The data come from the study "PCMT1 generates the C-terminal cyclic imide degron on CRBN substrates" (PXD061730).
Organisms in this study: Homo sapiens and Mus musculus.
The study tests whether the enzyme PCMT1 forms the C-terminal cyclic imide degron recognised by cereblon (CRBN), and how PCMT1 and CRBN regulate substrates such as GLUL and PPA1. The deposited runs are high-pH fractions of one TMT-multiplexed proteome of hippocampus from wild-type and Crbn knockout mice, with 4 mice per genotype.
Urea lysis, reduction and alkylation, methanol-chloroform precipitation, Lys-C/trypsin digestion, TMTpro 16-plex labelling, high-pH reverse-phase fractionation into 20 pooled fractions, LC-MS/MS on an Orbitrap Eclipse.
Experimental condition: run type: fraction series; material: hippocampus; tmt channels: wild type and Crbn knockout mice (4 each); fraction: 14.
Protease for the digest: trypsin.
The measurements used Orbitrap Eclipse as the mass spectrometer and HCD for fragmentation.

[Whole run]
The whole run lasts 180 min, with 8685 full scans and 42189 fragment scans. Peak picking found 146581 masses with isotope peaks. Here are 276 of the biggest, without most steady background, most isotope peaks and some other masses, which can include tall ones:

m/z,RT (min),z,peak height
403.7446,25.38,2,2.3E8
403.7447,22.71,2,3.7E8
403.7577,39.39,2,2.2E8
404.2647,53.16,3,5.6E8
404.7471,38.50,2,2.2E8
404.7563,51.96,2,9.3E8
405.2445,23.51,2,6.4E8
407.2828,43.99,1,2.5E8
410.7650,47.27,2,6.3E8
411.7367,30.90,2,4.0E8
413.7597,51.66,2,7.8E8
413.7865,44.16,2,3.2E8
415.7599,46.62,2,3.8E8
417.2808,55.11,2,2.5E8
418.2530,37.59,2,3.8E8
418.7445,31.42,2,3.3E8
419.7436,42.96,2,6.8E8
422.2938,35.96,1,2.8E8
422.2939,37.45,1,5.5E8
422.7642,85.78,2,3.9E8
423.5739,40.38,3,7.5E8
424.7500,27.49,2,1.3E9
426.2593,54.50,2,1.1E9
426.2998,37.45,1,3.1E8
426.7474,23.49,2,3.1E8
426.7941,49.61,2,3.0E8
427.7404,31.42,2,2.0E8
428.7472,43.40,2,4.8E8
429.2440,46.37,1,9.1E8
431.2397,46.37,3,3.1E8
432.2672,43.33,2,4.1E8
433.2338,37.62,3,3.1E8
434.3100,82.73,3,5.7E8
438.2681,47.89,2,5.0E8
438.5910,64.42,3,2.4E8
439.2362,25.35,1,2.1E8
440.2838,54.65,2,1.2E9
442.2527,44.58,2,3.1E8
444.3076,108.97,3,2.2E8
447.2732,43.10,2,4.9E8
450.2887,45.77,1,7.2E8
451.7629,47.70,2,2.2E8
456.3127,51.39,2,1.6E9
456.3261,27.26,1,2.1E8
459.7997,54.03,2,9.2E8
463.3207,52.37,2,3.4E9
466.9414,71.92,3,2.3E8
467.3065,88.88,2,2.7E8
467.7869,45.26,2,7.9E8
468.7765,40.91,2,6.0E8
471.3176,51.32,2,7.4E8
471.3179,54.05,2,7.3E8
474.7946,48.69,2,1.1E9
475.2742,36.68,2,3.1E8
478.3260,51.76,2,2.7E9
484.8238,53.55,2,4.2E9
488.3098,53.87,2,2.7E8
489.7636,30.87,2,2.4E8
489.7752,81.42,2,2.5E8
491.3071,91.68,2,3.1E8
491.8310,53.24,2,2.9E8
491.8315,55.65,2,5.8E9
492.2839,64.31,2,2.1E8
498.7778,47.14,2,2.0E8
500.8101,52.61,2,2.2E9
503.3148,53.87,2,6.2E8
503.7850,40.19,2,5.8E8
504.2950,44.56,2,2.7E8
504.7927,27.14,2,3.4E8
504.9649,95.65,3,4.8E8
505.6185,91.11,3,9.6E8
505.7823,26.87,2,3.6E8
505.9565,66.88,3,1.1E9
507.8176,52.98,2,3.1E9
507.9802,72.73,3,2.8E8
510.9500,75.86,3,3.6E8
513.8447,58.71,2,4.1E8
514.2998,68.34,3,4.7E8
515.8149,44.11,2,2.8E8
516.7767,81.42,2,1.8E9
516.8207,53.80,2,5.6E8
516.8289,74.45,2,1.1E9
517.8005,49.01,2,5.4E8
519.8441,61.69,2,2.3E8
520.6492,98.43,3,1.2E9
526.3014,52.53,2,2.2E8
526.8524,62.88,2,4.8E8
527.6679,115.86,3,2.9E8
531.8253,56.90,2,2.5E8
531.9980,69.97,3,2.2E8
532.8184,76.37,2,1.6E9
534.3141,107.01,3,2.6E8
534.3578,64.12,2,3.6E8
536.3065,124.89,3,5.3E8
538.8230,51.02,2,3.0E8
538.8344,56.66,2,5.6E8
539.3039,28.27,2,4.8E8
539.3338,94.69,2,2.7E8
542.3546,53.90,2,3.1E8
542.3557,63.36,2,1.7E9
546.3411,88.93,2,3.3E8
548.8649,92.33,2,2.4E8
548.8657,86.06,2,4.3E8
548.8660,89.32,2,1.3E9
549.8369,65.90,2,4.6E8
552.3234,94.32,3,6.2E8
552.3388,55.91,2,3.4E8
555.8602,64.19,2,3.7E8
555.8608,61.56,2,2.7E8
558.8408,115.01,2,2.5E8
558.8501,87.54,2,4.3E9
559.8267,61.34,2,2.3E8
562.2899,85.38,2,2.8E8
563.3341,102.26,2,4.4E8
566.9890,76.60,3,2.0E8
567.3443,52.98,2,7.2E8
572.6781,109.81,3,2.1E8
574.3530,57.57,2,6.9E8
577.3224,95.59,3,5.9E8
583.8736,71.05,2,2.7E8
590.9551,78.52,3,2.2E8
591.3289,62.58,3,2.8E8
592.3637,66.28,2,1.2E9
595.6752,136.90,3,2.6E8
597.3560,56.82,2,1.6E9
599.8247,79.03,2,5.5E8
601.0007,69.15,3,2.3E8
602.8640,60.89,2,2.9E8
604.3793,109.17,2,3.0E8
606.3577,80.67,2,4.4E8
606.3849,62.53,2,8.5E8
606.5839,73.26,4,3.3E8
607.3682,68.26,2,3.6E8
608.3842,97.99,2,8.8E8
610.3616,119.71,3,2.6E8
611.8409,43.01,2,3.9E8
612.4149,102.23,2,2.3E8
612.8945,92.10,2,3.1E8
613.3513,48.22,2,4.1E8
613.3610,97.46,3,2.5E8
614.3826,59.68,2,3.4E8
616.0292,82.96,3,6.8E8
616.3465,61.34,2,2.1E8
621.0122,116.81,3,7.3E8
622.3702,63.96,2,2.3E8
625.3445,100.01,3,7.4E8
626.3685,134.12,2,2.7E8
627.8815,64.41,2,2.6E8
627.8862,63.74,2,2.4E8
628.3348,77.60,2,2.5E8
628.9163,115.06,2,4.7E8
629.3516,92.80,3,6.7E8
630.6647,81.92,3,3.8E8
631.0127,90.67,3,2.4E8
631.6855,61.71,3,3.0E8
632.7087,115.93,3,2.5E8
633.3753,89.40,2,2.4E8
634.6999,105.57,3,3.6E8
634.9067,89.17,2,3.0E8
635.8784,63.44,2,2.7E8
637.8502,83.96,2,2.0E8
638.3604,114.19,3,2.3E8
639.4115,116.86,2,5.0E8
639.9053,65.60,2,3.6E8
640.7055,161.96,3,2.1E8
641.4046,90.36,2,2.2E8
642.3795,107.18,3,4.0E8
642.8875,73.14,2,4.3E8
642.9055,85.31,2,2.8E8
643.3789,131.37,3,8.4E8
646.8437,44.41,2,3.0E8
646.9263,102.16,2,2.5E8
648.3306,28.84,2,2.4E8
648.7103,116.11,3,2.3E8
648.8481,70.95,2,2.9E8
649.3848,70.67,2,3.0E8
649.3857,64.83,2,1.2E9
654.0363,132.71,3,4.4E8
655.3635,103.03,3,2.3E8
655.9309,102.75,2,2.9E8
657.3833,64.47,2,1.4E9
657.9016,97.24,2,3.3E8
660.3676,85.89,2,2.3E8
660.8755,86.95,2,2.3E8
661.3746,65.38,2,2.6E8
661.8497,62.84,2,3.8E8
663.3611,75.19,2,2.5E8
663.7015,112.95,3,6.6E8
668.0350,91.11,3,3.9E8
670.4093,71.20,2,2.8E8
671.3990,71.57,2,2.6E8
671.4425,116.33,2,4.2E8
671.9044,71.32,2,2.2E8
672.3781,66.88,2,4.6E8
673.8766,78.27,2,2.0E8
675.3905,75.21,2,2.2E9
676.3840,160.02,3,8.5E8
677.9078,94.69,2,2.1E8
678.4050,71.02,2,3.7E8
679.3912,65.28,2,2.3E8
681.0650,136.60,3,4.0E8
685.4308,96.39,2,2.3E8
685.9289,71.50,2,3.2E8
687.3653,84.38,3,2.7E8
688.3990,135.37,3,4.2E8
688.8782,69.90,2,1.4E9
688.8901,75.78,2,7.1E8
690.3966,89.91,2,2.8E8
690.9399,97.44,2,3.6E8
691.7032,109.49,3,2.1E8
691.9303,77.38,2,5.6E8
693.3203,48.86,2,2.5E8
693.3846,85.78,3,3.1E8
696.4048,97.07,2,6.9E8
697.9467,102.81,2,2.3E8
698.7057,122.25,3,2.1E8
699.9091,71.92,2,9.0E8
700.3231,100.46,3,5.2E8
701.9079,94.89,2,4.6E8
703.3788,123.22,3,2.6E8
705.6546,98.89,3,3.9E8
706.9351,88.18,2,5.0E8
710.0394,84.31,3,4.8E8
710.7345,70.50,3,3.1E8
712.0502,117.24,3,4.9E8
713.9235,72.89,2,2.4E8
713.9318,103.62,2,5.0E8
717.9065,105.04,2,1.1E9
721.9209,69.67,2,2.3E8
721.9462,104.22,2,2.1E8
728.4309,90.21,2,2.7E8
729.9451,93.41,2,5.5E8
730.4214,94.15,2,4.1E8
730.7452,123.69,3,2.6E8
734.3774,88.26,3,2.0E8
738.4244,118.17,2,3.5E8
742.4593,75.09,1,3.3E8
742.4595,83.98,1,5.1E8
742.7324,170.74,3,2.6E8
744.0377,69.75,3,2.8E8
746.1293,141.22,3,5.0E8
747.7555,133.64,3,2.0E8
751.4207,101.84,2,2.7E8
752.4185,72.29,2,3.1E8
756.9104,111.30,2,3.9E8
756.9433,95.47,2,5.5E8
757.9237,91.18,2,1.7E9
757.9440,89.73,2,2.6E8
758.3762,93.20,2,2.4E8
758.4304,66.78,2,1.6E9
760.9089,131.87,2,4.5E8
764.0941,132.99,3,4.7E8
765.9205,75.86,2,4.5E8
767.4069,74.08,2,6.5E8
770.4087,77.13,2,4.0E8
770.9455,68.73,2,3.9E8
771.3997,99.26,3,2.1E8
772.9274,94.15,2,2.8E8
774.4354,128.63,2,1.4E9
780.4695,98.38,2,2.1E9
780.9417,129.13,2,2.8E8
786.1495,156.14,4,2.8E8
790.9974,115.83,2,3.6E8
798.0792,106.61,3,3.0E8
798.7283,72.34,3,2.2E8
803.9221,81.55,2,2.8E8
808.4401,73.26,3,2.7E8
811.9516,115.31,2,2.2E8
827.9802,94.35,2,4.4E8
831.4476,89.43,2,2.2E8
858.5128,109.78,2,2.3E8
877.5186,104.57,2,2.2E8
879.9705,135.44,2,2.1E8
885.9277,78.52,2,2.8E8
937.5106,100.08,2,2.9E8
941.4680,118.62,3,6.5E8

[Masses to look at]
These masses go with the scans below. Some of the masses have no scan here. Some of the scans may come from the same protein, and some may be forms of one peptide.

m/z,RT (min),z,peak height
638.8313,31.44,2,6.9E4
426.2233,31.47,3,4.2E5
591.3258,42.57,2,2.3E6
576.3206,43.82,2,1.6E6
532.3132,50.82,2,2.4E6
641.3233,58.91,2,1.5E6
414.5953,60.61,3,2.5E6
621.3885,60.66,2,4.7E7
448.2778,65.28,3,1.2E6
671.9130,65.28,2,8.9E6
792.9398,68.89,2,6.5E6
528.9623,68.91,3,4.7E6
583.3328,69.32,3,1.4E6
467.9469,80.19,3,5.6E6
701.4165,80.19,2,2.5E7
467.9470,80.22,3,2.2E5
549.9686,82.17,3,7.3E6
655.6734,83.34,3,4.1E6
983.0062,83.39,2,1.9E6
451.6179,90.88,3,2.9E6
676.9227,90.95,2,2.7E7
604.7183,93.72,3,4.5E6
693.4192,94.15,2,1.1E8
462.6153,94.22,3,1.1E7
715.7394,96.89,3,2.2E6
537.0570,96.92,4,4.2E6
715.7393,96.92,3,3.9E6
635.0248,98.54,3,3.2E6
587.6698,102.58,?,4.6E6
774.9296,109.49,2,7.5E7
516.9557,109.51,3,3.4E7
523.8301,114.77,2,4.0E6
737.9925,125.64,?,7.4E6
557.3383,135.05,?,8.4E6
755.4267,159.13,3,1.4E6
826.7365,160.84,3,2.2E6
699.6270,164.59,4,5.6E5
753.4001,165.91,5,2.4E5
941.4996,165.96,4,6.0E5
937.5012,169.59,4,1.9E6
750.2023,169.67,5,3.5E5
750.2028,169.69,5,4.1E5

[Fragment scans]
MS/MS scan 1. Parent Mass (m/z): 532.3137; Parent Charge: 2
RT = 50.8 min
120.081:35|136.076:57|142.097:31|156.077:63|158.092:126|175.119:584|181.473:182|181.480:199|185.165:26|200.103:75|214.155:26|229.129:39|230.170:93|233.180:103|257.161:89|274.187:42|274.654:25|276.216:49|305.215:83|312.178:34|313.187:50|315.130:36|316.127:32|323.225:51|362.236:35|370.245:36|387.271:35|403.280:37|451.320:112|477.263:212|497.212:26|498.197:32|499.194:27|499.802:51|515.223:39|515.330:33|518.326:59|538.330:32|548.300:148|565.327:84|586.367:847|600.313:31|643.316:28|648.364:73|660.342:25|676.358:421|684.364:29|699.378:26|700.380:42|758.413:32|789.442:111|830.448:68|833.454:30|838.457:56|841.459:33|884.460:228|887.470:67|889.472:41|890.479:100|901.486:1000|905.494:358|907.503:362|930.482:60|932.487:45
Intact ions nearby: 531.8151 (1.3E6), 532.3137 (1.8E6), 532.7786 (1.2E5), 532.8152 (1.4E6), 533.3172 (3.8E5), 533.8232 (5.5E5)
Possible sequences:
1) [+304.2071]-GDAQIVR at M+1 (90%)
Identified fragments:
y1-NH3: 158.092
y1: 175.119
y2-NH3: 257.161
y2: 274.187
tag ion: 305.215
internal AQI: 313.187
internal DAQ: 315.130
b1: 362.236
y3-NH3: 370.245
y3: 387.271
b2: 477.263
y4: 515.330
b3: 548.300
y5: 586.367
a4: 648.364
b4: 676.358
y6-NH3: 684.364
b5: 789.442

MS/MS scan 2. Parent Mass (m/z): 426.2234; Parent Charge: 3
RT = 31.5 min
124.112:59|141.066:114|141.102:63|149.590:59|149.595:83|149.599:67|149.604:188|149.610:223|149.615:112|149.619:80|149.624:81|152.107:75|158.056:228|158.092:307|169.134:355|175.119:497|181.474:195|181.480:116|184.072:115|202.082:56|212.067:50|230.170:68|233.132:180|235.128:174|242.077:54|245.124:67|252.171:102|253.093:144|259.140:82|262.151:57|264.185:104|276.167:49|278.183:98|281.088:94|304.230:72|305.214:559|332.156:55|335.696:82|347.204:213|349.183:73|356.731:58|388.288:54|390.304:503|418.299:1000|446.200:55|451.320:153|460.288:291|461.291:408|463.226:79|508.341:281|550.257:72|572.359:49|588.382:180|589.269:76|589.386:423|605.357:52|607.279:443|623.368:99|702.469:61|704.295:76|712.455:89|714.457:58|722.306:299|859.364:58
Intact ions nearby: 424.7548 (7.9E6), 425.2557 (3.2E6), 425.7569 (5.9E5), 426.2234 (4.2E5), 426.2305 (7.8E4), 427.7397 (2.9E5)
Possible sequences:
1) [+304.2071]-LHN[+0.9840]GSNSSR (99%)
Identified fragments:
y1-NH3: 158.092
y1: 175.119
y2-NH3: 245.124
y2: 262.151
b2^2: 278.183
tag ion: 305.214
y3-NH3: 332.156
b3^2: 335.696
y3: 349.183
a1: 390.304
b1: 418.299
y4-NH3: 446.200
y4: 463.226
y5: 550.257
y6-H2O: 589.269
y6: 607.279
y7-H2O: 704.295
y7: 722.306
y8: 859.364

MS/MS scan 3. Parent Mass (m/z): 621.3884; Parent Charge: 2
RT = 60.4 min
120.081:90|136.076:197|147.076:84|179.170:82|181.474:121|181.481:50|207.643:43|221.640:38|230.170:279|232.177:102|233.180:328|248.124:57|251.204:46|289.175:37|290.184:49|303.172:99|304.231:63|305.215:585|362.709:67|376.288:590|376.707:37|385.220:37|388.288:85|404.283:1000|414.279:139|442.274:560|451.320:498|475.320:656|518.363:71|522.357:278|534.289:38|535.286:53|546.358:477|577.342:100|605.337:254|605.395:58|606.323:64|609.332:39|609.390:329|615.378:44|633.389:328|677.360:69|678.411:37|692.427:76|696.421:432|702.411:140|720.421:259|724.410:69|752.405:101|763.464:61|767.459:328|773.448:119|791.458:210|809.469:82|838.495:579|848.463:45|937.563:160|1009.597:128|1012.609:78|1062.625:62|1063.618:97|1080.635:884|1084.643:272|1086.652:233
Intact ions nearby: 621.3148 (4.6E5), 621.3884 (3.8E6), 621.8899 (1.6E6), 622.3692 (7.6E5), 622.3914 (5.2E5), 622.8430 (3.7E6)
Possible sequences:
1) [+304.2071]-VAASSAK[+304.2071] (99%)
Identified fragments:
tag ion: 305.215
a1: 376.288
b1: 404.283
y1: 451.320
b2: 475.320
a3: 518.363
y2: 522.357
b3: 546.358
a4: 605.395
y3: 609.390
b4-H2O: 615.378
b4: 633.389
y4-H2O: 678.411
a5: 692.427
y4: 696.421
b5-H2O: 702.411
b5: 720.421
a6: 763.464
y5: 767.459
b6-H2O: 773.448
b6: 791.458
y6: 838.495

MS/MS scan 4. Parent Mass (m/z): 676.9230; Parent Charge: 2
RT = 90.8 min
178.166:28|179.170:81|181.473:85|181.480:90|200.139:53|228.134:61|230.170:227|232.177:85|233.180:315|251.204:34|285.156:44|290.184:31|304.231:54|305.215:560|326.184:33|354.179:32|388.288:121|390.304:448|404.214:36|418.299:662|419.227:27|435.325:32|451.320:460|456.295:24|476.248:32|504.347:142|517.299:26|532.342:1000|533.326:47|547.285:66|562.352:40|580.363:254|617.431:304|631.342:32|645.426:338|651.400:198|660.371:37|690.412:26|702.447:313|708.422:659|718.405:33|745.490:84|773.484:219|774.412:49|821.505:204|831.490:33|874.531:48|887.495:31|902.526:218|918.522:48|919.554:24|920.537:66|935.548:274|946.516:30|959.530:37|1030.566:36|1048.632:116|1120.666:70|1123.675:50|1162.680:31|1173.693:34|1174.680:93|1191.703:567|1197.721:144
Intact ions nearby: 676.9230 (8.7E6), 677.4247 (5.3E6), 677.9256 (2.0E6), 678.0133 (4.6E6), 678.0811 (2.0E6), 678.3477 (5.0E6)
Possible sequences:
1) [+304.2071]-LNIGAEK[+304.2071] (99%)
Identified fragments:
internal NI-CO: 200.139
internal NI: 228.134
internal NIG: 285.156
tag ion: 305.215
a1: 390.304
b1: 418.299
y1: 451.320
a2: 504.347
b2: 532.342
y2-H2O: 562.352
y2: 580.363
a3: 617.431
b3: 645.426
y3: 651.400
y4-H2O: 690.412
b4: 702.447
y4: 708.422
a5: 745.490
b5: 773.484
y5: 821.505
a6: 874.531
b6: 902.526
y6-NH3: 918.522
y6: 935.548

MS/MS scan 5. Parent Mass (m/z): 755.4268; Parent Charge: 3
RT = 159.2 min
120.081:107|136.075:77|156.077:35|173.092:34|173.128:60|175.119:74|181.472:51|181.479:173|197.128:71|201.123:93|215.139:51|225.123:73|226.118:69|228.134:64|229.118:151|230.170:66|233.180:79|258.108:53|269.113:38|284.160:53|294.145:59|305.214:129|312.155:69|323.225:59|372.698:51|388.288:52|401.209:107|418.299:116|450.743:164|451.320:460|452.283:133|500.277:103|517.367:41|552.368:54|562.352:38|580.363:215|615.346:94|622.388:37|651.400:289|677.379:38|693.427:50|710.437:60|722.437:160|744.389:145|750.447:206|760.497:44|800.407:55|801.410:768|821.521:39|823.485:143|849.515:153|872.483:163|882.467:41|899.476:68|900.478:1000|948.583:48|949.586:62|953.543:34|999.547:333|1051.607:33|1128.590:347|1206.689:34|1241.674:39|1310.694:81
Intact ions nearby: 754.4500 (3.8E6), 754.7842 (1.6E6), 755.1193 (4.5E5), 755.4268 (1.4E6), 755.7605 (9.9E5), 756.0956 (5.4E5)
Possible sequences:
1) [+304.2071]-FYEGVVELSLTAAEK[+304.2071] (99%)
Identified fragments:
Imm-F: 120.081
Imm-Y: 136.075
internal TA: 173.092
internal LS-CO: 173.128
internal LT-H2O: 197.128
internal LS: 201.123
internal LT: 215.139
internal VE: 229.118
tag ion: 305.214
y1: 451.320
b1: 452.283
y2-H2O: 562.352
y2: 580.363
b2: 615.346
y3: 651.400
y4: 722.437
b3: 744.389
b4: 801.410
y5: 823.485
a5: 872.483
b5-H2O: 882.467
b5: 900.478
b6: 999.547
b7: 1128.590
b8: 1241.674
b9-H2O: 1310.694

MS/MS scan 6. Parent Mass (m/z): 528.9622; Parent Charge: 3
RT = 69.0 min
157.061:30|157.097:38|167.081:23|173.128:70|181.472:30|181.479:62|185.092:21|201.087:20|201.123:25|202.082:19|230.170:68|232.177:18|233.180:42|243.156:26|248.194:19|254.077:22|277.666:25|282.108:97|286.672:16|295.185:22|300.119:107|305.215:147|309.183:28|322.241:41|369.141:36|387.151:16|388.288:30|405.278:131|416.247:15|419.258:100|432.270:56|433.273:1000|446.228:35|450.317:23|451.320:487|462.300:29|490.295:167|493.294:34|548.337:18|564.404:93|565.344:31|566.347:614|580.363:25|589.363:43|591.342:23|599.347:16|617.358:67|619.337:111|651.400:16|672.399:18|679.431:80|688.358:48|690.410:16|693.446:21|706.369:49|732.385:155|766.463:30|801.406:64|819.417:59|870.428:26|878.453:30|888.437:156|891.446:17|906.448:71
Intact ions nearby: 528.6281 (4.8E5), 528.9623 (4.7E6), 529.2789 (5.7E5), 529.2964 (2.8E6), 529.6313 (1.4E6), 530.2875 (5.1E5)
Possible sequences:
1) [+304.2071]-QPSDSSIDK[+304.2071] (99%)
Identified fragments:
internal PS-CO: 157.097
internal PS-H2O: 167.081
internal SI-CO: 173.128
internal PS: 185.092
internal SI: 201.123
internal PSD-H2O: 282.108
internal PSD: 300.119
tag ion: 305.215
internal PSDS: 387.151
a1: 405.278
b1: 433.273
y1: 451.320
y2-H2O: 548.337
y2: 566.347
a3: 589.363
b3-H2O: 599.347
b3: 617.358
y3: 679.431
b4: 732.385
y4: 766.463
b5-H2O: 801.406
b5: 819.417
a6: 878.453
b6-H2O: 888.437
b6: 906.448

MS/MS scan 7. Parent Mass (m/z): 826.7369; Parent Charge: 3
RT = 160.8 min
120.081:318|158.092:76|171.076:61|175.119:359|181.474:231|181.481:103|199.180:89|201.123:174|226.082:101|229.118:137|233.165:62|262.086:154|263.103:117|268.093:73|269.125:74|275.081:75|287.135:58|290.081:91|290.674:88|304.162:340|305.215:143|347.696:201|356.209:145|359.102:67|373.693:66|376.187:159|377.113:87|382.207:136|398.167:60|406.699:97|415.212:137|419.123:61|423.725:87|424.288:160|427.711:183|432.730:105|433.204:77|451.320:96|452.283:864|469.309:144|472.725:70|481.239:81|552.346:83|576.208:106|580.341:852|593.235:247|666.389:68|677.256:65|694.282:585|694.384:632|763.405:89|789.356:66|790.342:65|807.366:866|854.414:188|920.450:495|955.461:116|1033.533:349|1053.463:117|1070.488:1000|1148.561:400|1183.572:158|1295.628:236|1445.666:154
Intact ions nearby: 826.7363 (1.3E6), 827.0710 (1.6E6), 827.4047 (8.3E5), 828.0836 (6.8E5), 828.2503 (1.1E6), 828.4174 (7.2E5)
Possible sequences:
1) [+304.2071]-FQNC[+57.0215]TDLFDLILTC[+57.0215]EER (99%)
Identified fragments:
Imm-F: 120.081
y1-NH3: 158.092
y1: 175.119
internal DL-CO: 201.123
internal DL: 229.118
internal C[+57.0215]T: 262.086
internal FD: 263.103
internal NC[+57.0215]: 275.081
y2-NH3: 287.135
internal C[+57.0215]E: 290.081
y2: 304.162
tag ion: 305.215
internal C[+57.0215]TD-H2O: 359.102
internal DLF: 376.187
internal C[+57.0215]TD: 377.113
internal C[+57.0215]EE: 419.123
a1: 424.288
y3: 433.204
b1: 452.283
a2: 552.346
y4-NH3: 576.208
b2: 580.341
y4: 593.235
a3: 666.389
y5-NH3: 677.256
y5: 694.282
b3: 694.384
y6-H2O: 789.356
y6-NH3: 790.342
y6: 807.366
b4: 854.414
y7: 920.450
b5: 955.461
y8: 1033.533
b6-NH3: 1053.463
b6: 1070.488
y9: 1148.561
b7: 1183.572
y10: 1295.628
b9: 1445.666

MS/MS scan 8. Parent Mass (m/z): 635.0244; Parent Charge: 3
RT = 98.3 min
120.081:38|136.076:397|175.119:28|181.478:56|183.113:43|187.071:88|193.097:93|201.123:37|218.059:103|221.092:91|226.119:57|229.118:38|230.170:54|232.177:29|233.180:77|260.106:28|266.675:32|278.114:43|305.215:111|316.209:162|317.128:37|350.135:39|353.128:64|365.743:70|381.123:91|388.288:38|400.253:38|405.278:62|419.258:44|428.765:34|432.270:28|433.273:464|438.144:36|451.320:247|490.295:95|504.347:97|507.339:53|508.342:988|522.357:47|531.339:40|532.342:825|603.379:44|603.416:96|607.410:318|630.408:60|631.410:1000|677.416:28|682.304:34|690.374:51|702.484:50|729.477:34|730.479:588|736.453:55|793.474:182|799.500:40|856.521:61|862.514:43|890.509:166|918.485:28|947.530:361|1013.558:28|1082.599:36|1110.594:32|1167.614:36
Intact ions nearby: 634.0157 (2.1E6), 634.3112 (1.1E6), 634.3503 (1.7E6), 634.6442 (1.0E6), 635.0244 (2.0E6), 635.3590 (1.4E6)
Possible sequences:
1) [+304.2071]-QVVVC[+57.0215]GYGEVGK[+304.2071] (99%)
Identified fragments:
Imm-Y: 136.076
internal GE: 187.071
internal GY-CO: 193.097
internal EV-CO: 201.123
internal C[+57.0215]G: 218.059
internal GY: 221.092
internal EV: 229.118
internal VC[+57.0215]: 260.106
internal GYG: 278.114
tag ion: 305.215
internal VC[+57.0215]G: 317.128
internal YGE: 350.135
internal C[+57.0215]GY: 381.123
a1: 405.278
b1: 433.273
internal C[+57.0215]GYG: 438.144
y1: 451.320
a2: 504.347
y2: 508.342
b2: 532.342
a3: 603.416
y3: 607.410
b3: 631.410
a4: 702.484
b4: 730.479
y4: 736.453
y5: 793.474
a5: 862.514
b5: 890.509
b6: 947.530
y7: 1013.558
a7: 1082.599
b7: 1110.594
b8: 1167.614

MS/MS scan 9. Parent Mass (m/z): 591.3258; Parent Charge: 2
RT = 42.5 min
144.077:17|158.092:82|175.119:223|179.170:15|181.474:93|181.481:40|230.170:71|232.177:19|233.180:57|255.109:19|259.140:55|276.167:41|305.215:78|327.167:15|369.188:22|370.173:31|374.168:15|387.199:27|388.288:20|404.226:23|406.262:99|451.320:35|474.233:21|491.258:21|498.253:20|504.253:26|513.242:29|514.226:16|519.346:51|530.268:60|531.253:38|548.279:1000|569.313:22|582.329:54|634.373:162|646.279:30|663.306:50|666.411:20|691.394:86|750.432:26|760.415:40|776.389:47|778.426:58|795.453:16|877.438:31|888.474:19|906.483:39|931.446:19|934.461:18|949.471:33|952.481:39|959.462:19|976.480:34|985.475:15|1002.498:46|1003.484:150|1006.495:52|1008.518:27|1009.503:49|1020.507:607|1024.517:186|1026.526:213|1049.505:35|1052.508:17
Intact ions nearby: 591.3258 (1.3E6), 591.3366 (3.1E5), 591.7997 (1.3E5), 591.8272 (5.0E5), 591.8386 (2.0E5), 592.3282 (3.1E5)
Possible sequences:
1) [+304.2071]-TIDGSQTR (99%)
Identified fragments:
y1-NH3: 158.092
y1: 175.119
y2-NH3: 259.140
y2: 276.167
tag ion: 305.215
internal GSQT: 374.168
y3-NH3: 387.199
y3: 404.226
b1: 406.262
y4-NH3: 474.233
y4: 491.258
b2: 519.346
y5-H2O: 530.268
y5-NH3: 531.253
y5: 548.279
b3: 634.373
y6-NH3: 646.279
y6: 663.306
b4: 691.394
a5: 750.432
b5-H2O: 760.415
y7: 776.389
b5: 778.426
b6-H2O: 888.474
b6: 906.483

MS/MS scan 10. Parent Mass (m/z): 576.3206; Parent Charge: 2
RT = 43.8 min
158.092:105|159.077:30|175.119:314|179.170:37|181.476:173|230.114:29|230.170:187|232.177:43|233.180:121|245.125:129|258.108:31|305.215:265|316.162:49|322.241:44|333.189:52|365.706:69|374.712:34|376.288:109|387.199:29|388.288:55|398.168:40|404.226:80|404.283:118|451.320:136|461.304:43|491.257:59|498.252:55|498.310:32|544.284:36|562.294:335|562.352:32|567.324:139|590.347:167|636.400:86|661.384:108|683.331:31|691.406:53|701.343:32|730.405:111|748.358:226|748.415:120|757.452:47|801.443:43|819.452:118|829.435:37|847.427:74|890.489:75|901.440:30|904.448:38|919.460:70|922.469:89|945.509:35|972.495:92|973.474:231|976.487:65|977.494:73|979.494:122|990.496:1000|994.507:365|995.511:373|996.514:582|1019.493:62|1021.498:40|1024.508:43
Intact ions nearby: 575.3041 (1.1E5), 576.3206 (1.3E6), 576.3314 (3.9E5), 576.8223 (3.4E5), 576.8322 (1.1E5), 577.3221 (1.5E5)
Possible sequences:
1) [+304.2071]-VGEASAASR (99%)
Identified fragments:
y1-NH3: 158.092
y1: 175.119
internal ASA: 230.114
y2-NH3: 245.125
internal GEA: 258.108
tag ion: 305.215
y3-NH3: 316.162
y3: 333.189
a1: 376.288
y4-NH3: 387.199
y4: 404.226
b1: 404.283
b2: 461.304
y5: 491.257
y6-H2O: 544.284
y6: 562.294
a3: 562.352
b3: 590.347
b4: 661.384
b5-H2O: 730.405
y8: 748.358
b5: 748.415
b6-H2O: 801.443
b6: 819.452
b7: 890.489

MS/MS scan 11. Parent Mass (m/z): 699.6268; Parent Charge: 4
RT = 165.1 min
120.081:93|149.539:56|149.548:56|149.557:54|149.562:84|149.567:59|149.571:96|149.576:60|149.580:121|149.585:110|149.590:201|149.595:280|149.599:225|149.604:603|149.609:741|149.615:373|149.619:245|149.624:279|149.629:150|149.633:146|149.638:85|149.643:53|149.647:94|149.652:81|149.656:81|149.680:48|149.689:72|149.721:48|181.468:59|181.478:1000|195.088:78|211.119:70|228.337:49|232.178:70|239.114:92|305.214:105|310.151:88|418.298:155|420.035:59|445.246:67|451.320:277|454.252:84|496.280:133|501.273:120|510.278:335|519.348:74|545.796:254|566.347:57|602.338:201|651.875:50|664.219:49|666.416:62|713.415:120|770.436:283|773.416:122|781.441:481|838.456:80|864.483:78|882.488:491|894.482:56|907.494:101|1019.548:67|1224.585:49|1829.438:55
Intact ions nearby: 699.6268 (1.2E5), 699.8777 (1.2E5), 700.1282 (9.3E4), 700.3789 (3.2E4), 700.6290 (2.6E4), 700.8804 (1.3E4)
Possible sequences:
1) [+304.2071]-LTFDTHALVQDLETHGFDK[+304.2071] (99%)
Identified fragments:
Imm-F: 120.081
tag ion: 305.214
internal THA: 310.151
b1: 418.298
y5-H2O^2: 445.246
y1: 451.320
y5^2: 454.252
b6-H2O^2: 501.273
b6^2: 510.278
b2: 519.348
b7^2: 545.796
y2: 566.347
b8^2: 602.338
b9^2: 651.875
b3: 666.416
y3: 713.415
y4: 770.436
b11^2: 773.416
b4: 781.441
b5-H2O: 864.483
b5: 882.488
b13^2: 894.482
y5: 907.494
b6: 1019.548

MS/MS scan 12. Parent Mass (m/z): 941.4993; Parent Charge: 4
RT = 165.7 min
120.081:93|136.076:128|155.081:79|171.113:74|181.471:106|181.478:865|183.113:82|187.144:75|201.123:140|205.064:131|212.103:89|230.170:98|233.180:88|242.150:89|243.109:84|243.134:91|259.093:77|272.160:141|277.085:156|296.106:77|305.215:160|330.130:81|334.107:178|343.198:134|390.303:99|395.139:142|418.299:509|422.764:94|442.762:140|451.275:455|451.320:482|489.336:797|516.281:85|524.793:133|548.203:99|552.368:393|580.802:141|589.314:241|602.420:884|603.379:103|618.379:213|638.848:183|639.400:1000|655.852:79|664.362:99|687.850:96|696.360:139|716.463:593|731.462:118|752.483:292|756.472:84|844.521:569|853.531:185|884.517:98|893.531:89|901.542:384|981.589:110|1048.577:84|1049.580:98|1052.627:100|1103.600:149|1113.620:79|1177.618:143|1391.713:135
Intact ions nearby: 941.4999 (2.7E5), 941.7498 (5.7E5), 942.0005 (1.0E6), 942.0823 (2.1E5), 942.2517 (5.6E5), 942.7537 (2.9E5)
Possible sequences:
1) [+304.2071]-LAINQGM[+15.9949]EVDLVTGLAIEEAC[+57.0215]YAQTISTK[+304.2071] (99%)
Identified fragments:
Imm-Y: 136.076
internal GL: 171.113
internal VT-H2O: 183.113
internal VT: 201.123
internal GM[+15.9949]: 205.064
internal GLA: 242.150
internal NQ: 243.109
internal IE: 243.134
internal EE: 259.093
internal TGL: 272.160
internal M[+15.9949]E: 277.085
tag ion: 305.215
internal EEA: 330.130
internal GM[+15.9949]E: 334.107
internal QTI: 343.198
a1: 390.303
internal AC[+57.0215]Y: 395.139
b1: 418.299
y1: 451.320
b2: 489.336
y2: 552.368
b3: 602.420
y3: 639.400
b4: 716.463
y4: 752.483
b5: 844.521
y5: 853.531
b6-NH3: 884.517
b6: 901.542
y6: 981.589
b7: 1048.577
b7 13C: 1049.580
y7: 1052.627
b8-CH4SO: 1113.620
b8: 1177.618
b10: 1391.713

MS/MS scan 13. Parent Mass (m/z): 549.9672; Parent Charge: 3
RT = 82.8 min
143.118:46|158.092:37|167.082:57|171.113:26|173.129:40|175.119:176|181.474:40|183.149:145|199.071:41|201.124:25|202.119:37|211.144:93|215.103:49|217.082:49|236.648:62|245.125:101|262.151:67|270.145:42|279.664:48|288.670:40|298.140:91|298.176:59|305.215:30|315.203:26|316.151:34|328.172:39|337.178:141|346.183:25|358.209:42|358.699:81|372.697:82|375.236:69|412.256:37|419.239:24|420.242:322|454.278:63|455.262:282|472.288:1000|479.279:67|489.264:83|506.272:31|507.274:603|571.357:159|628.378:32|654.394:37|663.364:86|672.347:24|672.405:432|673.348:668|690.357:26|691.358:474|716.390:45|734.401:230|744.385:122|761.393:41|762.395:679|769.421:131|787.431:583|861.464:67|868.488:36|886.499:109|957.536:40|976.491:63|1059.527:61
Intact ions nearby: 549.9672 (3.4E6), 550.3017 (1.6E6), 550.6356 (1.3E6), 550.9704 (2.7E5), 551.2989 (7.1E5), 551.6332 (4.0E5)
Possible sequences:
1) [+304.2071]-DSPSAVDTVPLSR (99%)
Identified fragments:
internal AV-CO: 143.118
y1-NH3: 158.092
internal AV: 171.113
internal TV-CO: 173.129
y1: 175.119
internal PL-CO: 183.149
internal DT-H2O: 199.071
internal TV: 201.124
internal PL: 211.144
internal VD: 215.103
internal DT: 217.082
y4^2: 236.648
y2-NH3: 245.125
y2: 262.151
internal VDT-H2O: 298.140
internal TVP: 298.176
tag ion: 305.215
internal VDT: 316.151
y3-NH3: 358.209
y3: 375.236
b1: 420.242
y4-H2O: 454.278
y4-NH3: 455.262
y4: 472.288
b2-H2O: 489.264
b2: 507.274
y5: 571.357
y6-H2O: 654.394
a4: 663.364
y6: 672.405
b4-H2O: 673.348
b4: 691.358
a5: 734.401
b5-H2O: 744.385
b5: 762.395
y7-H2O: 769.421
y7: 787.431
b6: 861.464
y8-H2O: 868.488
y8: 886.499
y9: 957.536
b7: 976.491
b8-H2O: 1059.527

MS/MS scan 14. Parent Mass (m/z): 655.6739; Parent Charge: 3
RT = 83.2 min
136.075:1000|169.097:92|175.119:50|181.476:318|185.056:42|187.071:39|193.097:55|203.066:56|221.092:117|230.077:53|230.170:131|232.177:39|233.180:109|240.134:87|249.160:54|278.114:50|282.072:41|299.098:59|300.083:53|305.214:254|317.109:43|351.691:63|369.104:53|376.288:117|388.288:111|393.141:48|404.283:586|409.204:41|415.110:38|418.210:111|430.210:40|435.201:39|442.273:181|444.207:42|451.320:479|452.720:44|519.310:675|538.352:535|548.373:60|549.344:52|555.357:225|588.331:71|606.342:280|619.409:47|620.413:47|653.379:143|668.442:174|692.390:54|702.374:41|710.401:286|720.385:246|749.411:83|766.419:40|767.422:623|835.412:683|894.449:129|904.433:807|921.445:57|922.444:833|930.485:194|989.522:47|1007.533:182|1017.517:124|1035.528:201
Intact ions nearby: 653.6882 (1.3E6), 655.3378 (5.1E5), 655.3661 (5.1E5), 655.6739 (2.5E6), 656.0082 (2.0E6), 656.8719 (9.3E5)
Possible sequences:
1) [+304.2071]-VDSNDSLYGGDSK[+304.2071] (99%)
Identified fragments:
Imm-Y: 136.075
internal DS-H2O: 185.056
internal YG-CO: 193.097
internal DS: 203.066
internal YG: 221.092
internal ND: 230.077
internal YGG: 278.114
internal DSN-H2O: 299.098
tag ion: 305.214
internal DSN: 317.109
a1: 376.288
internal YGGD: 393.141
b1: 404.283
y1: 451.320
b2: 519.310
y2: 538.352
b3-H2O: 588.331
b3: 606.342
y3: 653.379
y4-H2O: 692.390
b4-H2O: 702.374
y4: 710.401
b4: 720.385
y5-H2O: 749.411
y5: 767.422
b5: 835.412
a6: 894.449
b6-H2O: 904.433
b6: 922.444
y6: 930.485
a7: 1007.533
b7-H2O: 1017.517
b7: 1035.528

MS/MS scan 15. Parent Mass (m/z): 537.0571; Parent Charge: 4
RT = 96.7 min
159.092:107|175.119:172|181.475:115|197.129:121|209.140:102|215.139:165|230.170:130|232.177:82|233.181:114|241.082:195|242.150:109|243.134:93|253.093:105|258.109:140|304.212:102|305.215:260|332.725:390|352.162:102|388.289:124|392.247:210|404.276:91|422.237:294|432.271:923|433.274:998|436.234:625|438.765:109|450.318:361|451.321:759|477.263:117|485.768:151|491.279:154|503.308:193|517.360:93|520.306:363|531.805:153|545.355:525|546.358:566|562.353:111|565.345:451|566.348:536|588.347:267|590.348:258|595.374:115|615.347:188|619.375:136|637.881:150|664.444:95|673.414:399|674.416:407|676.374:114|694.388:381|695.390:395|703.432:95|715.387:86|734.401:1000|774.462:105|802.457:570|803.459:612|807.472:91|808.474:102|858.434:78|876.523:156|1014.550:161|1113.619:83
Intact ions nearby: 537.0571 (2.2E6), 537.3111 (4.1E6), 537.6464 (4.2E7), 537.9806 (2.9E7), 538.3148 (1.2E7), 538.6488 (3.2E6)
Possible sequences:
1) [+304.2071]-SQVDHVIWPDGK[+304.2071]R (99%)
Identified fragments:
Imm-W: 159.092
y1: 175.119
y2^2: 304.212
tag ion: 305.215
y3^2: 332.725
internal VDH: 352.162
b1: 392.247
b5^2: 436.234
y5^2: 438.765
b6^2: 485.768
b2: 520.306
y6^2: 531.805
y7^2: 588.347
b3: 619.375
y8^2: 637.881
y3: 664.444
b4: 734.401
y5: 876.523
Likely interfering peptide: [+304.2071]-QLQELEDK[+304.2071] (3+), giving y1 451.321, b2 546.358, y2 566.348, b3 674.416, y3 695.390, b4 803.459, y4 808.474

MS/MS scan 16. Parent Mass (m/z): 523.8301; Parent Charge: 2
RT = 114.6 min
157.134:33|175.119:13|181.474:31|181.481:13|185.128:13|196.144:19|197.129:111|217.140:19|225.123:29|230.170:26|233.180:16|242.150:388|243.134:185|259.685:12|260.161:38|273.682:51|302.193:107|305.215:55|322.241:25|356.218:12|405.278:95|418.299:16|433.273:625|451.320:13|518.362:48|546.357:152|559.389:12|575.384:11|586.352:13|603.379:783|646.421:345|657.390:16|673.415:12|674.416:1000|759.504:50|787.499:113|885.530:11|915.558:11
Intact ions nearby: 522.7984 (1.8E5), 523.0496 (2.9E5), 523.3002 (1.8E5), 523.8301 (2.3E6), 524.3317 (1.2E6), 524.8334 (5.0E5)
Possible sequences:
1) [+304.2071]-QIGALQL (85%)
Identified fragments:
internal AL-CO: 157.134
internal AL: 185.128
y2-H2O: 242.150
y2-NH3: 243.134
y2: 260.161
tag ion: 305.215
y3-NH3: 356.218
a1: 405.278
b1: 433.273
a2: 518.362
b2: 546.357
a3: 575.384
b3-NH3: 586.352
b3: 603.379
a4: 646.421
b4-NH3: 657.390
b4: 674.416
a5: 759.504
b5: 787.499
b6: 915.558

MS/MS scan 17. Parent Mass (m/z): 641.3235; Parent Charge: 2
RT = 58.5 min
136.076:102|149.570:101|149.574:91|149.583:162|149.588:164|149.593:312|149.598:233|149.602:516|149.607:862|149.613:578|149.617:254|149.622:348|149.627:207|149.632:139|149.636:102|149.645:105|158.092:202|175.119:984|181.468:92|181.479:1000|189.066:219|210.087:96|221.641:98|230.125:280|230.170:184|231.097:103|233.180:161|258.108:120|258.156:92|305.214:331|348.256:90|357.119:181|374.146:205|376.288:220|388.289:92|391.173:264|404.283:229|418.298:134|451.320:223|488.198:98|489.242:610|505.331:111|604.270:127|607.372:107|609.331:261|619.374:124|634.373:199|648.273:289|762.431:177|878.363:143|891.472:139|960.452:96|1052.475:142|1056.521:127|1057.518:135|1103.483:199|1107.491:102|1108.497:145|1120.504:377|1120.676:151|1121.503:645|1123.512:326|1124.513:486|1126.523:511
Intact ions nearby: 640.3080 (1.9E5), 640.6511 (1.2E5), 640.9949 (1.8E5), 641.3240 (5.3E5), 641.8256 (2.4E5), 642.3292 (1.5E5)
Possible sequences: unidentified

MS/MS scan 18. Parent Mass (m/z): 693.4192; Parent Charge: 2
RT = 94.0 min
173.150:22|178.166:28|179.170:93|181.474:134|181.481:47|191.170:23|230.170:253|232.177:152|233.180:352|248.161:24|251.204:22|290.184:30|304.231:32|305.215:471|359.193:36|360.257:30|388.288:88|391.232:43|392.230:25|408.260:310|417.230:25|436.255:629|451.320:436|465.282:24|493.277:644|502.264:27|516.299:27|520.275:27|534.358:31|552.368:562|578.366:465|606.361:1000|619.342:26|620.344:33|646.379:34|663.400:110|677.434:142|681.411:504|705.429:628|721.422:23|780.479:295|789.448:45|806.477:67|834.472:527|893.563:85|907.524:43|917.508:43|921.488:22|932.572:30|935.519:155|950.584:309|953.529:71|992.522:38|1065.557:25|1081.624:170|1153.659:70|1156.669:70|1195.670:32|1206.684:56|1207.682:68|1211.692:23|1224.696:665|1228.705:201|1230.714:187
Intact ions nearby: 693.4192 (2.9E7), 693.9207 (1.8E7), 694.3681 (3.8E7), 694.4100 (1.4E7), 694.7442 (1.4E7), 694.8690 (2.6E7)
Possible sequences:
1) [+304.2071]-MGLVETK[+304.2071] (99%)
Identified fragments:
tag ion: 305.215
a1: 408.260
b1: 436.255
y1: 451.320
a2: 465.282
b2: 493.277
y2-H2O: 534.358
y2: 552.368
a3: 578.366
b3: 606.361
y3-H2O: 663.400
a4: 677.434
y3: 681.411
b4: 705.429
y4: 780.479
a5: 806.477
b5: 834.472
y5: 893.563
a6: 907.524
b6-H2O: 917.508
y6-H2O: 932.572
b6: 935.519
y6: 950.584

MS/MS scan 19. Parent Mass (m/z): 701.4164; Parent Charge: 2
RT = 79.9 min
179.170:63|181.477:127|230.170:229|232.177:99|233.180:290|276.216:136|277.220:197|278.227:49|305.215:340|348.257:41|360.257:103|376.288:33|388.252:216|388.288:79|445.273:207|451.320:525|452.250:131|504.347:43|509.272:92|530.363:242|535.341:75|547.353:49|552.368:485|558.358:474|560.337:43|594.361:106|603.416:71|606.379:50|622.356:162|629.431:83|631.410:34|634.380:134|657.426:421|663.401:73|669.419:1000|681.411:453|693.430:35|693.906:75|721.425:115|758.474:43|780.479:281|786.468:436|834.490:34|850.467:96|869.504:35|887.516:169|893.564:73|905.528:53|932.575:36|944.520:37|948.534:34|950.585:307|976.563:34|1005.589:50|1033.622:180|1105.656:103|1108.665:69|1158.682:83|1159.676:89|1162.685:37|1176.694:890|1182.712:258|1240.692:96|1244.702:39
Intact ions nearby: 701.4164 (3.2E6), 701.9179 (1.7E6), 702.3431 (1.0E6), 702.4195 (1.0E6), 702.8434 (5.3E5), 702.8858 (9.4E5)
Against scan 18, the neutral mass is about 15.99 Da heavier. Shared peaks include that scan's y1, y2, y3, y4, y5 and y6. Shifted by that mass: that scan's b1 to 452.250, b2 to 509.272, b3 to 622.356, b4 to 721.425, b5 to 850.467.
Possible sequences:
1) [+304.2071]-M[+15.9949]GLVETK[+304.2071] (99%)
Identified fragments:
tag ion: 305.215
b2-CH4SO: 445.273
y1: 451.320
b1: 452.250
b2: 509.272
y2-NH3: 535.341
y2: 552.368
b3-CH4SO: 558.358
a3: 594.361
b3: 622.356
b4-CH4SO: 657.426
y3-H2O: 663.401
p-CH4SO^2: 669.419
y3: 681.411
a4: 693.430
b4: 721.425
y4: 780.479
b5-CH4SO: 786.468
b5: 850.467
b6-CH4SO: 887.516
y5: 893.564
y6-H2O: 932.575
y6: 950.585

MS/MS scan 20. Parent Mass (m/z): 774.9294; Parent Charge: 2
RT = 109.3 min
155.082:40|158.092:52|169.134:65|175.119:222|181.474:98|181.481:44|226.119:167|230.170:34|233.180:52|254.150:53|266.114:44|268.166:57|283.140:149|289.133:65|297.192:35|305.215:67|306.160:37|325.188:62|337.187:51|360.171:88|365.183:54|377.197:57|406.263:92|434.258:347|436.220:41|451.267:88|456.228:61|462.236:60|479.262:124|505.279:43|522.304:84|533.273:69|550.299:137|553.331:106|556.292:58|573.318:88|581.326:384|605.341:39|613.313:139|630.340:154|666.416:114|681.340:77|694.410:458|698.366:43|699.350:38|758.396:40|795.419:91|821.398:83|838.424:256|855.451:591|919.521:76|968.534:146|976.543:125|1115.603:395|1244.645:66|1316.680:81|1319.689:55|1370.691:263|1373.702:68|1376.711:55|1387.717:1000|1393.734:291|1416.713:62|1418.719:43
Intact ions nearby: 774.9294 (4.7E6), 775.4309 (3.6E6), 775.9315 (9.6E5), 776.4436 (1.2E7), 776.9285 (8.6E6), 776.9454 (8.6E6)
Possible sequences:
1) [+304.2071]-EFLPQGPVAMR (99%)
Identified fragments:
internal GP: 155.082
y1-NH3: 158.092
y1: 175.119
internal PQ: 226.119
internal GPV: 254.150
internal PVA: 268.166
internal PQG: 283.140
y2-NH3: 289.133
tag ion: 305.215
y2: 306.160
internal GPVA: 325.188
y3-NH3: 360.171
y3: 377.197
a1: 406.263
b1: 434.258
internal PQGPV: 479.262
internal PQGPVA: 550.299
a2: 553.331
y5-NH3: 556.292
y5: 573.318
b2: 581.326
y6-NH3: 613.313
y6: 630.340
a3: 666.416
b3: 694.410
y7: 758.396
y8-NH3: 838.424
y8: 855.451
b5: 919.521
y9: 968.534
b6: 976.543
y10: 1115.603

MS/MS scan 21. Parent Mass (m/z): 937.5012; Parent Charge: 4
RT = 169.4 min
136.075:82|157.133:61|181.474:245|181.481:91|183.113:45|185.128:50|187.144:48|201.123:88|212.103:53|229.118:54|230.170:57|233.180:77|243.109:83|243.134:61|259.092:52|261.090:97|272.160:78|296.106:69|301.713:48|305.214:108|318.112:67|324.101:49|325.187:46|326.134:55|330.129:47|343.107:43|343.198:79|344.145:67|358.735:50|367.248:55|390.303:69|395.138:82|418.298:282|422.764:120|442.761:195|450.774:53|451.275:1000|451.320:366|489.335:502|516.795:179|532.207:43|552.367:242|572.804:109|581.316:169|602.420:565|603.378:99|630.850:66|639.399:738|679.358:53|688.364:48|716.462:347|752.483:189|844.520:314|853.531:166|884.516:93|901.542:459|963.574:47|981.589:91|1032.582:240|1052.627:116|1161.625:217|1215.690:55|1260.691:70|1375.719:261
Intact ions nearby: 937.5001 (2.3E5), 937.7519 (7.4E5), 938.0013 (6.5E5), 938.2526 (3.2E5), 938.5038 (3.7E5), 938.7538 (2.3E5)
Relative to scan 12, the neutral mass is about 15.99 Da lighter. Recurring here: scan 12's b6, y1, y2, y3, y4, y5, y6 and y7. Shifted by that mass: scan 12's b7 to 1032.582, b8 to 1161.625, b10 to 1375.719.
Possible sequences:
1) [+304.2071]-LAINQGMEVDLVTGLAIEEAC[+57.0215]YAQTISTK[+304.2071] (99%)
Identified fragments:
Imm-Y: 136.075
internal AI-CO: 157.133
internal VT-H2O: 183.113
internal AI: 185.128
internal VT: 201.123
internal EV: 229.118
internal NQ: 243.109
internal IE: 243.134
internal EE: 259.092
internal ME: 261.090
internal TGL: 272.160
internal C[+57.0215]Y-CO: 296.106
tag ion: 305.214
internal GME: 318.112
internal C[+57.0215]Y: 324.101
internal QTI-H2O: 325.187
internal EVD-H2O: 326.134
internal EEA: 330.129
internal QTI: 343.198
internal EVD: 344.145
a1: 390.303
internal AC[+57.0215]Y: 395.138
b1: 418.298
y1: 451.320
b2: 489.335
y2: 552.367
b3: 602.420
y3: 639.399
y9-H2O^2: 679.358
y9^2: 688.364
b4: 716.462
y4: 752.483
b5: 844.520
y5: 853.531
b6-NH3: 884.516
b6: 901.542
y6-H2O: 963.574
y6: 981.589
b7: 1032.582
y7: 1052.627
b8: 1161.625
y8: 1215.690
b9: 1260.691
b10: 1375.719

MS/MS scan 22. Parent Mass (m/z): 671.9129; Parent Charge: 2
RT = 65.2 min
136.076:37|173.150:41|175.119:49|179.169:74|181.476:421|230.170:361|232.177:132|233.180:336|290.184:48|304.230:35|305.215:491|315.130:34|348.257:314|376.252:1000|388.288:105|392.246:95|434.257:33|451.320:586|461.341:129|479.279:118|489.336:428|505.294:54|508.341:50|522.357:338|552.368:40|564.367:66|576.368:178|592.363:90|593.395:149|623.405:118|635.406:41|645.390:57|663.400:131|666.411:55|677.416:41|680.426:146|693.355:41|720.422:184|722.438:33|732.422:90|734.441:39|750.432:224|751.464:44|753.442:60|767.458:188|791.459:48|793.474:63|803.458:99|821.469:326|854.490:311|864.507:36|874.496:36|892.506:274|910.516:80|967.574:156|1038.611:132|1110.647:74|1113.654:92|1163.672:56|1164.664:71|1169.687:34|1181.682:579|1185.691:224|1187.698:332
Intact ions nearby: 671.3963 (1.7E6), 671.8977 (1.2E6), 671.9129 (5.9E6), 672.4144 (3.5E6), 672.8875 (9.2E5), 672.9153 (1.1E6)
Possible sequences:
1) [+304.2071]-AISSSAAK[+304.2071] (99%)
Identified fragments:
tag ion: 305.215
a1: 348.257
b1: 376.252
y1: 451.320
a2: 461.341
b2: 489.336
y2: 522.357
b3: 576.368
y3: 593.395
a4: 635.406
b4-H2O: 645.390
b4: 663.400
y4: 680.426
a5: 722.438
b5-H2O: 732.422
b5: 750.432
y5: 767.458
a6: 793.474
b6-H2O: 803.458
b6: 821.469
y6: 854.490
a7: 864.507
b7-H2O: 874.496
b7: 892.506
y7: 967.574

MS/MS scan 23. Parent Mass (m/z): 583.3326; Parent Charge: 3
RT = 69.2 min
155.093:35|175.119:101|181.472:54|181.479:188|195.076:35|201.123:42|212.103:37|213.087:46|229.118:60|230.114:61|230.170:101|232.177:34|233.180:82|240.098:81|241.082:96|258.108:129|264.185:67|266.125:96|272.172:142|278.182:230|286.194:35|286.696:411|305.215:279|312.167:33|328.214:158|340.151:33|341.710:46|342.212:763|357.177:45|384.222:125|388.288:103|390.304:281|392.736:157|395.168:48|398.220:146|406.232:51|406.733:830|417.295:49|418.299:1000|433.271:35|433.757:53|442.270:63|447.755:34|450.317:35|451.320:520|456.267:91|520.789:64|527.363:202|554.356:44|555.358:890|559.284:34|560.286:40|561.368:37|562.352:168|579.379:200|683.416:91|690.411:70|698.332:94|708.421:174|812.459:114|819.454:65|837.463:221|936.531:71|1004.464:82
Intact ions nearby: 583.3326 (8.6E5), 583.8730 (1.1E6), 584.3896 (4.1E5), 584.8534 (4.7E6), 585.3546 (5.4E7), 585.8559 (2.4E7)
Possible sequences:
1) [+304.2071]-IHQEVEEQK[+304.2071] (99%)
Identified fragments:
internal EV-CO: 201.123
internal EV: 229.118
internal QE-CO: 230.114
internal QE-H2O: 240.098
internal QE: 258.108
internal HQ: 266.125
b2^2: 278.182
tag ion: 305.215
b3^2: 342.212
internal QEV: 357.177
a1: 390.304
internal HQE: 395.168
b4-NH3^2: 398.220
b4^2: 406.733
b1: 418.299
b5-NH3^2: 447.755
y1: 451.320
b5^2: 456.267
b6^2: 520.789
a2: 527.363
b2: 555.358
y2-H2O: 561.368
y2-NH3: 562.352
y2: 579.379
b3: 683.416
y3-H2O: 690.411
y3: 708.421
b4: 812.459
y4-H2O: 819.454
y4: 837.463
y5: 936.531

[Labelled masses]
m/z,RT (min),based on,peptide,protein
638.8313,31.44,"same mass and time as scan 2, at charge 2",[+304.2071]-LHN[+0.9840]GSNSSR,S1pr1
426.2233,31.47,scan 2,[+304.2071]-LHN[+0.9840]GSNSSR,S1pr1
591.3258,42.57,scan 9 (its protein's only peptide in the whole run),[+304.2071]-TIDGSQTR,Uhrf2 (rests on one peptide)
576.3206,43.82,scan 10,[+304.2071]-VGEASAASR,Htt
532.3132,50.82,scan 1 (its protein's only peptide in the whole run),[+304.2071]-GDAQIVR at M+1,Anks1a (rests on one peptide)
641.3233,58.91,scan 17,unassigned,-
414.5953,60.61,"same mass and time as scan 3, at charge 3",[+304.2071]-VAASSAK[+304.2071],Auh
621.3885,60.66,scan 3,[+304.2071]-VAASSAK[+304.2071],Auh
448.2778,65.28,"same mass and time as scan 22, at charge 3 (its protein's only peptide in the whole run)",[+304.2071]-AISSSAAK[+304.2071],Gatb (rests on one peptide)
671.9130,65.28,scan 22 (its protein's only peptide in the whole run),[+304.2071]-AISSSAAK[+304.2071],Gatb (rests on one peptide)
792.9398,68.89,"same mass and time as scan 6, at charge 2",[+304.2071]-QPSDSSIDK[+304.2071],Htt
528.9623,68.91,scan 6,[+304.2071]-QPSDSSIDK[+304.2071],Htt
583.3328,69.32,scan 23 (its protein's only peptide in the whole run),[+304.2071]-IHQEVEEQK[+304.2071],Iqcb1 (rests on one peptide)
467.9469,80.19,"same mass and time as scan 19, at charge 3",[+304.2071]-M[+15.9949]GLVETK[+304.2071],Auh
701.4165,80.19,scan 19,[+304.2071]-M[+15.9949]GLVETK[+304.2071],Auh
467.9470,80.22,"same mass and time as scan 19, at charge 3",[+304.2071]-M[+15.9949]GLVETK[+304.2071],Auh
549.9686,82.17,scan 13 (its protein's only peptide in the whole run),[+304.2071]-DSPSAVDTVPLSR,Gdpgp1 (rests on one peptide)
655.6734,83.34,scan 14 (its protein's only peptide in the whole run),[+304.2071]-VDSNDSLYGGDSK[+304.2071],Vps35l (rests on one peptide)
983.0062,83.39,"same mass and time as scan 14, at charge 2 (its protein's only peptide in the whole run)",[+304.2071]-VDSNDSLYGGDSK[+304.2071],Vps35l (rests on one peptide)
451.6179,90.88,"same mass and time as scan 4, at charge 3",[+304.2071]-LNIGAEK[+304.2071],S1pr1
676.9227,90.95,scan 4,[+304.2071]-LNIGAEK[+304.2071],S1pr1
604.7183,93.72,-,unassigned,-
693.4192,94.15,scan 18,[+304.2071]-MGLVETK[+304.2071],Auh
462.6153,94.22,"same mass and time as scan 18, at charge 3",[+304.2071]-MGLVETK[+304.2071],Auh
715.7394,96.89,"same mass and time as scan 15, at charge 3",[+304.2071]-SQVDHVIWPDGK[+304.2071]R,Ahcyl1 (or a close relative)
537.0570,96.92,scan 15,[+304.2071]-SQVDHVIWPDGK[+304.2071]R,Ahcyl1 (or a close relative)
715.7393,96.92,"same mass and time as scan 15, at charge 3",[+304.2071]-SQVDHVIWPDGK[+304.2071]R,Ahcyl1 (or a close relative)
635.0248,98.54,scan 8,[+304.2071]-QVVVC[+57.0215]GYGEVGK[+304.2071],Ahcyl1 (or a close relative)
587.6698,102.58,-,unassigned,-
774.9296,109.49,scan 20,[+304.2071]-EFLPQGPVAMR,Auh
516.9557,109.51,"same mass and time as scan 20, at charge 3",[+304.2071]-EFLPQGPVAMR,Auh
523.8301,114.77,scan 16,[+304.2071]-QIGALQL,Glrx
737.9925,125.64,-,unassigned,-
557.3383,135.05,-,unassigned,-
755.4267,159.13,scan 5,[+304.2071]-FYEGVVELSLTAAEK[+304.2071],Nup155
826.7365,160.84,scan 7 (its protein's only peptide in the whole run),[+304.2071]-FQNC[+57.0215]TDLFDLILTC[+57.0215]EER,Ssu72 (rests on one peptide)
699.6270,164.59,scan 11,[+304.2071]-LTFDTHALVQDLETHGFDK[+304.2071],Ccdc90b
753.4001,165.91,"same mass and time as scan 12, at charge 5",[+304.2071]-LAINQGM[+15.9949]EVDLVTGLAIEEAC[+57.0215]YAQTISTK[+304.2071],Auh
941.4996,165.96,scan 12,[+304.2071]-LAINQGM[+15.9949]EVDLVTGLAIEEAC[+57.0215]YAQTISTK[+304.2071],Auh
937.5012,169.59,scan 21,[+304.2071]-LAINQGMEVDLVTGLAIEEAC[+57.0215]YAQTISTK[+304.2071],Auh
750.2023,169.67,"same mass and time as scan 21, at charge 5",[+304.2071]-LAINQGMEVDLVTGLAIEEAC[+57.0215]YAQTISTK[+304.2071],Auh
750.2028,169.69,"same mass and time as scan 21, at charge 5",[+304.2071]-LAINQGMEVDLVTGLAIEEAC[+57.0215]YAQTISTK[+304.2071],Auh

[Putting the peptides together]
- Scans 2 and 4: 2 peptides of Sphingosine 1-phosphate receptor 1 (S1pr1, O08530). These scans cover residues 35-41 and 151-159 of its 382 residues.
- Scans 3, 12, 18, 19, 20 and 21: 4 peptides of Methylglutaconyl-CoA hydratase, mitochondrial (Auh, Q9JLZ3). These scans cover residues 173-186, 252-262 and 266-294 of its 314 residues.
- Scans 6 and 10: 2 peptides of Huntingtin (Htt, P42859). These scans cover residues 618-626 and 1183-1191 of its 3119 residues.
- Scans 8 and 15: 2 peptides of S-adenosylhomocysteine hydrolase-like protein 1 (Ahcyl1, Q80SW1). These scans cover residues 313-324 and 421-433 of its 530 residues. Each could also come from a close relative.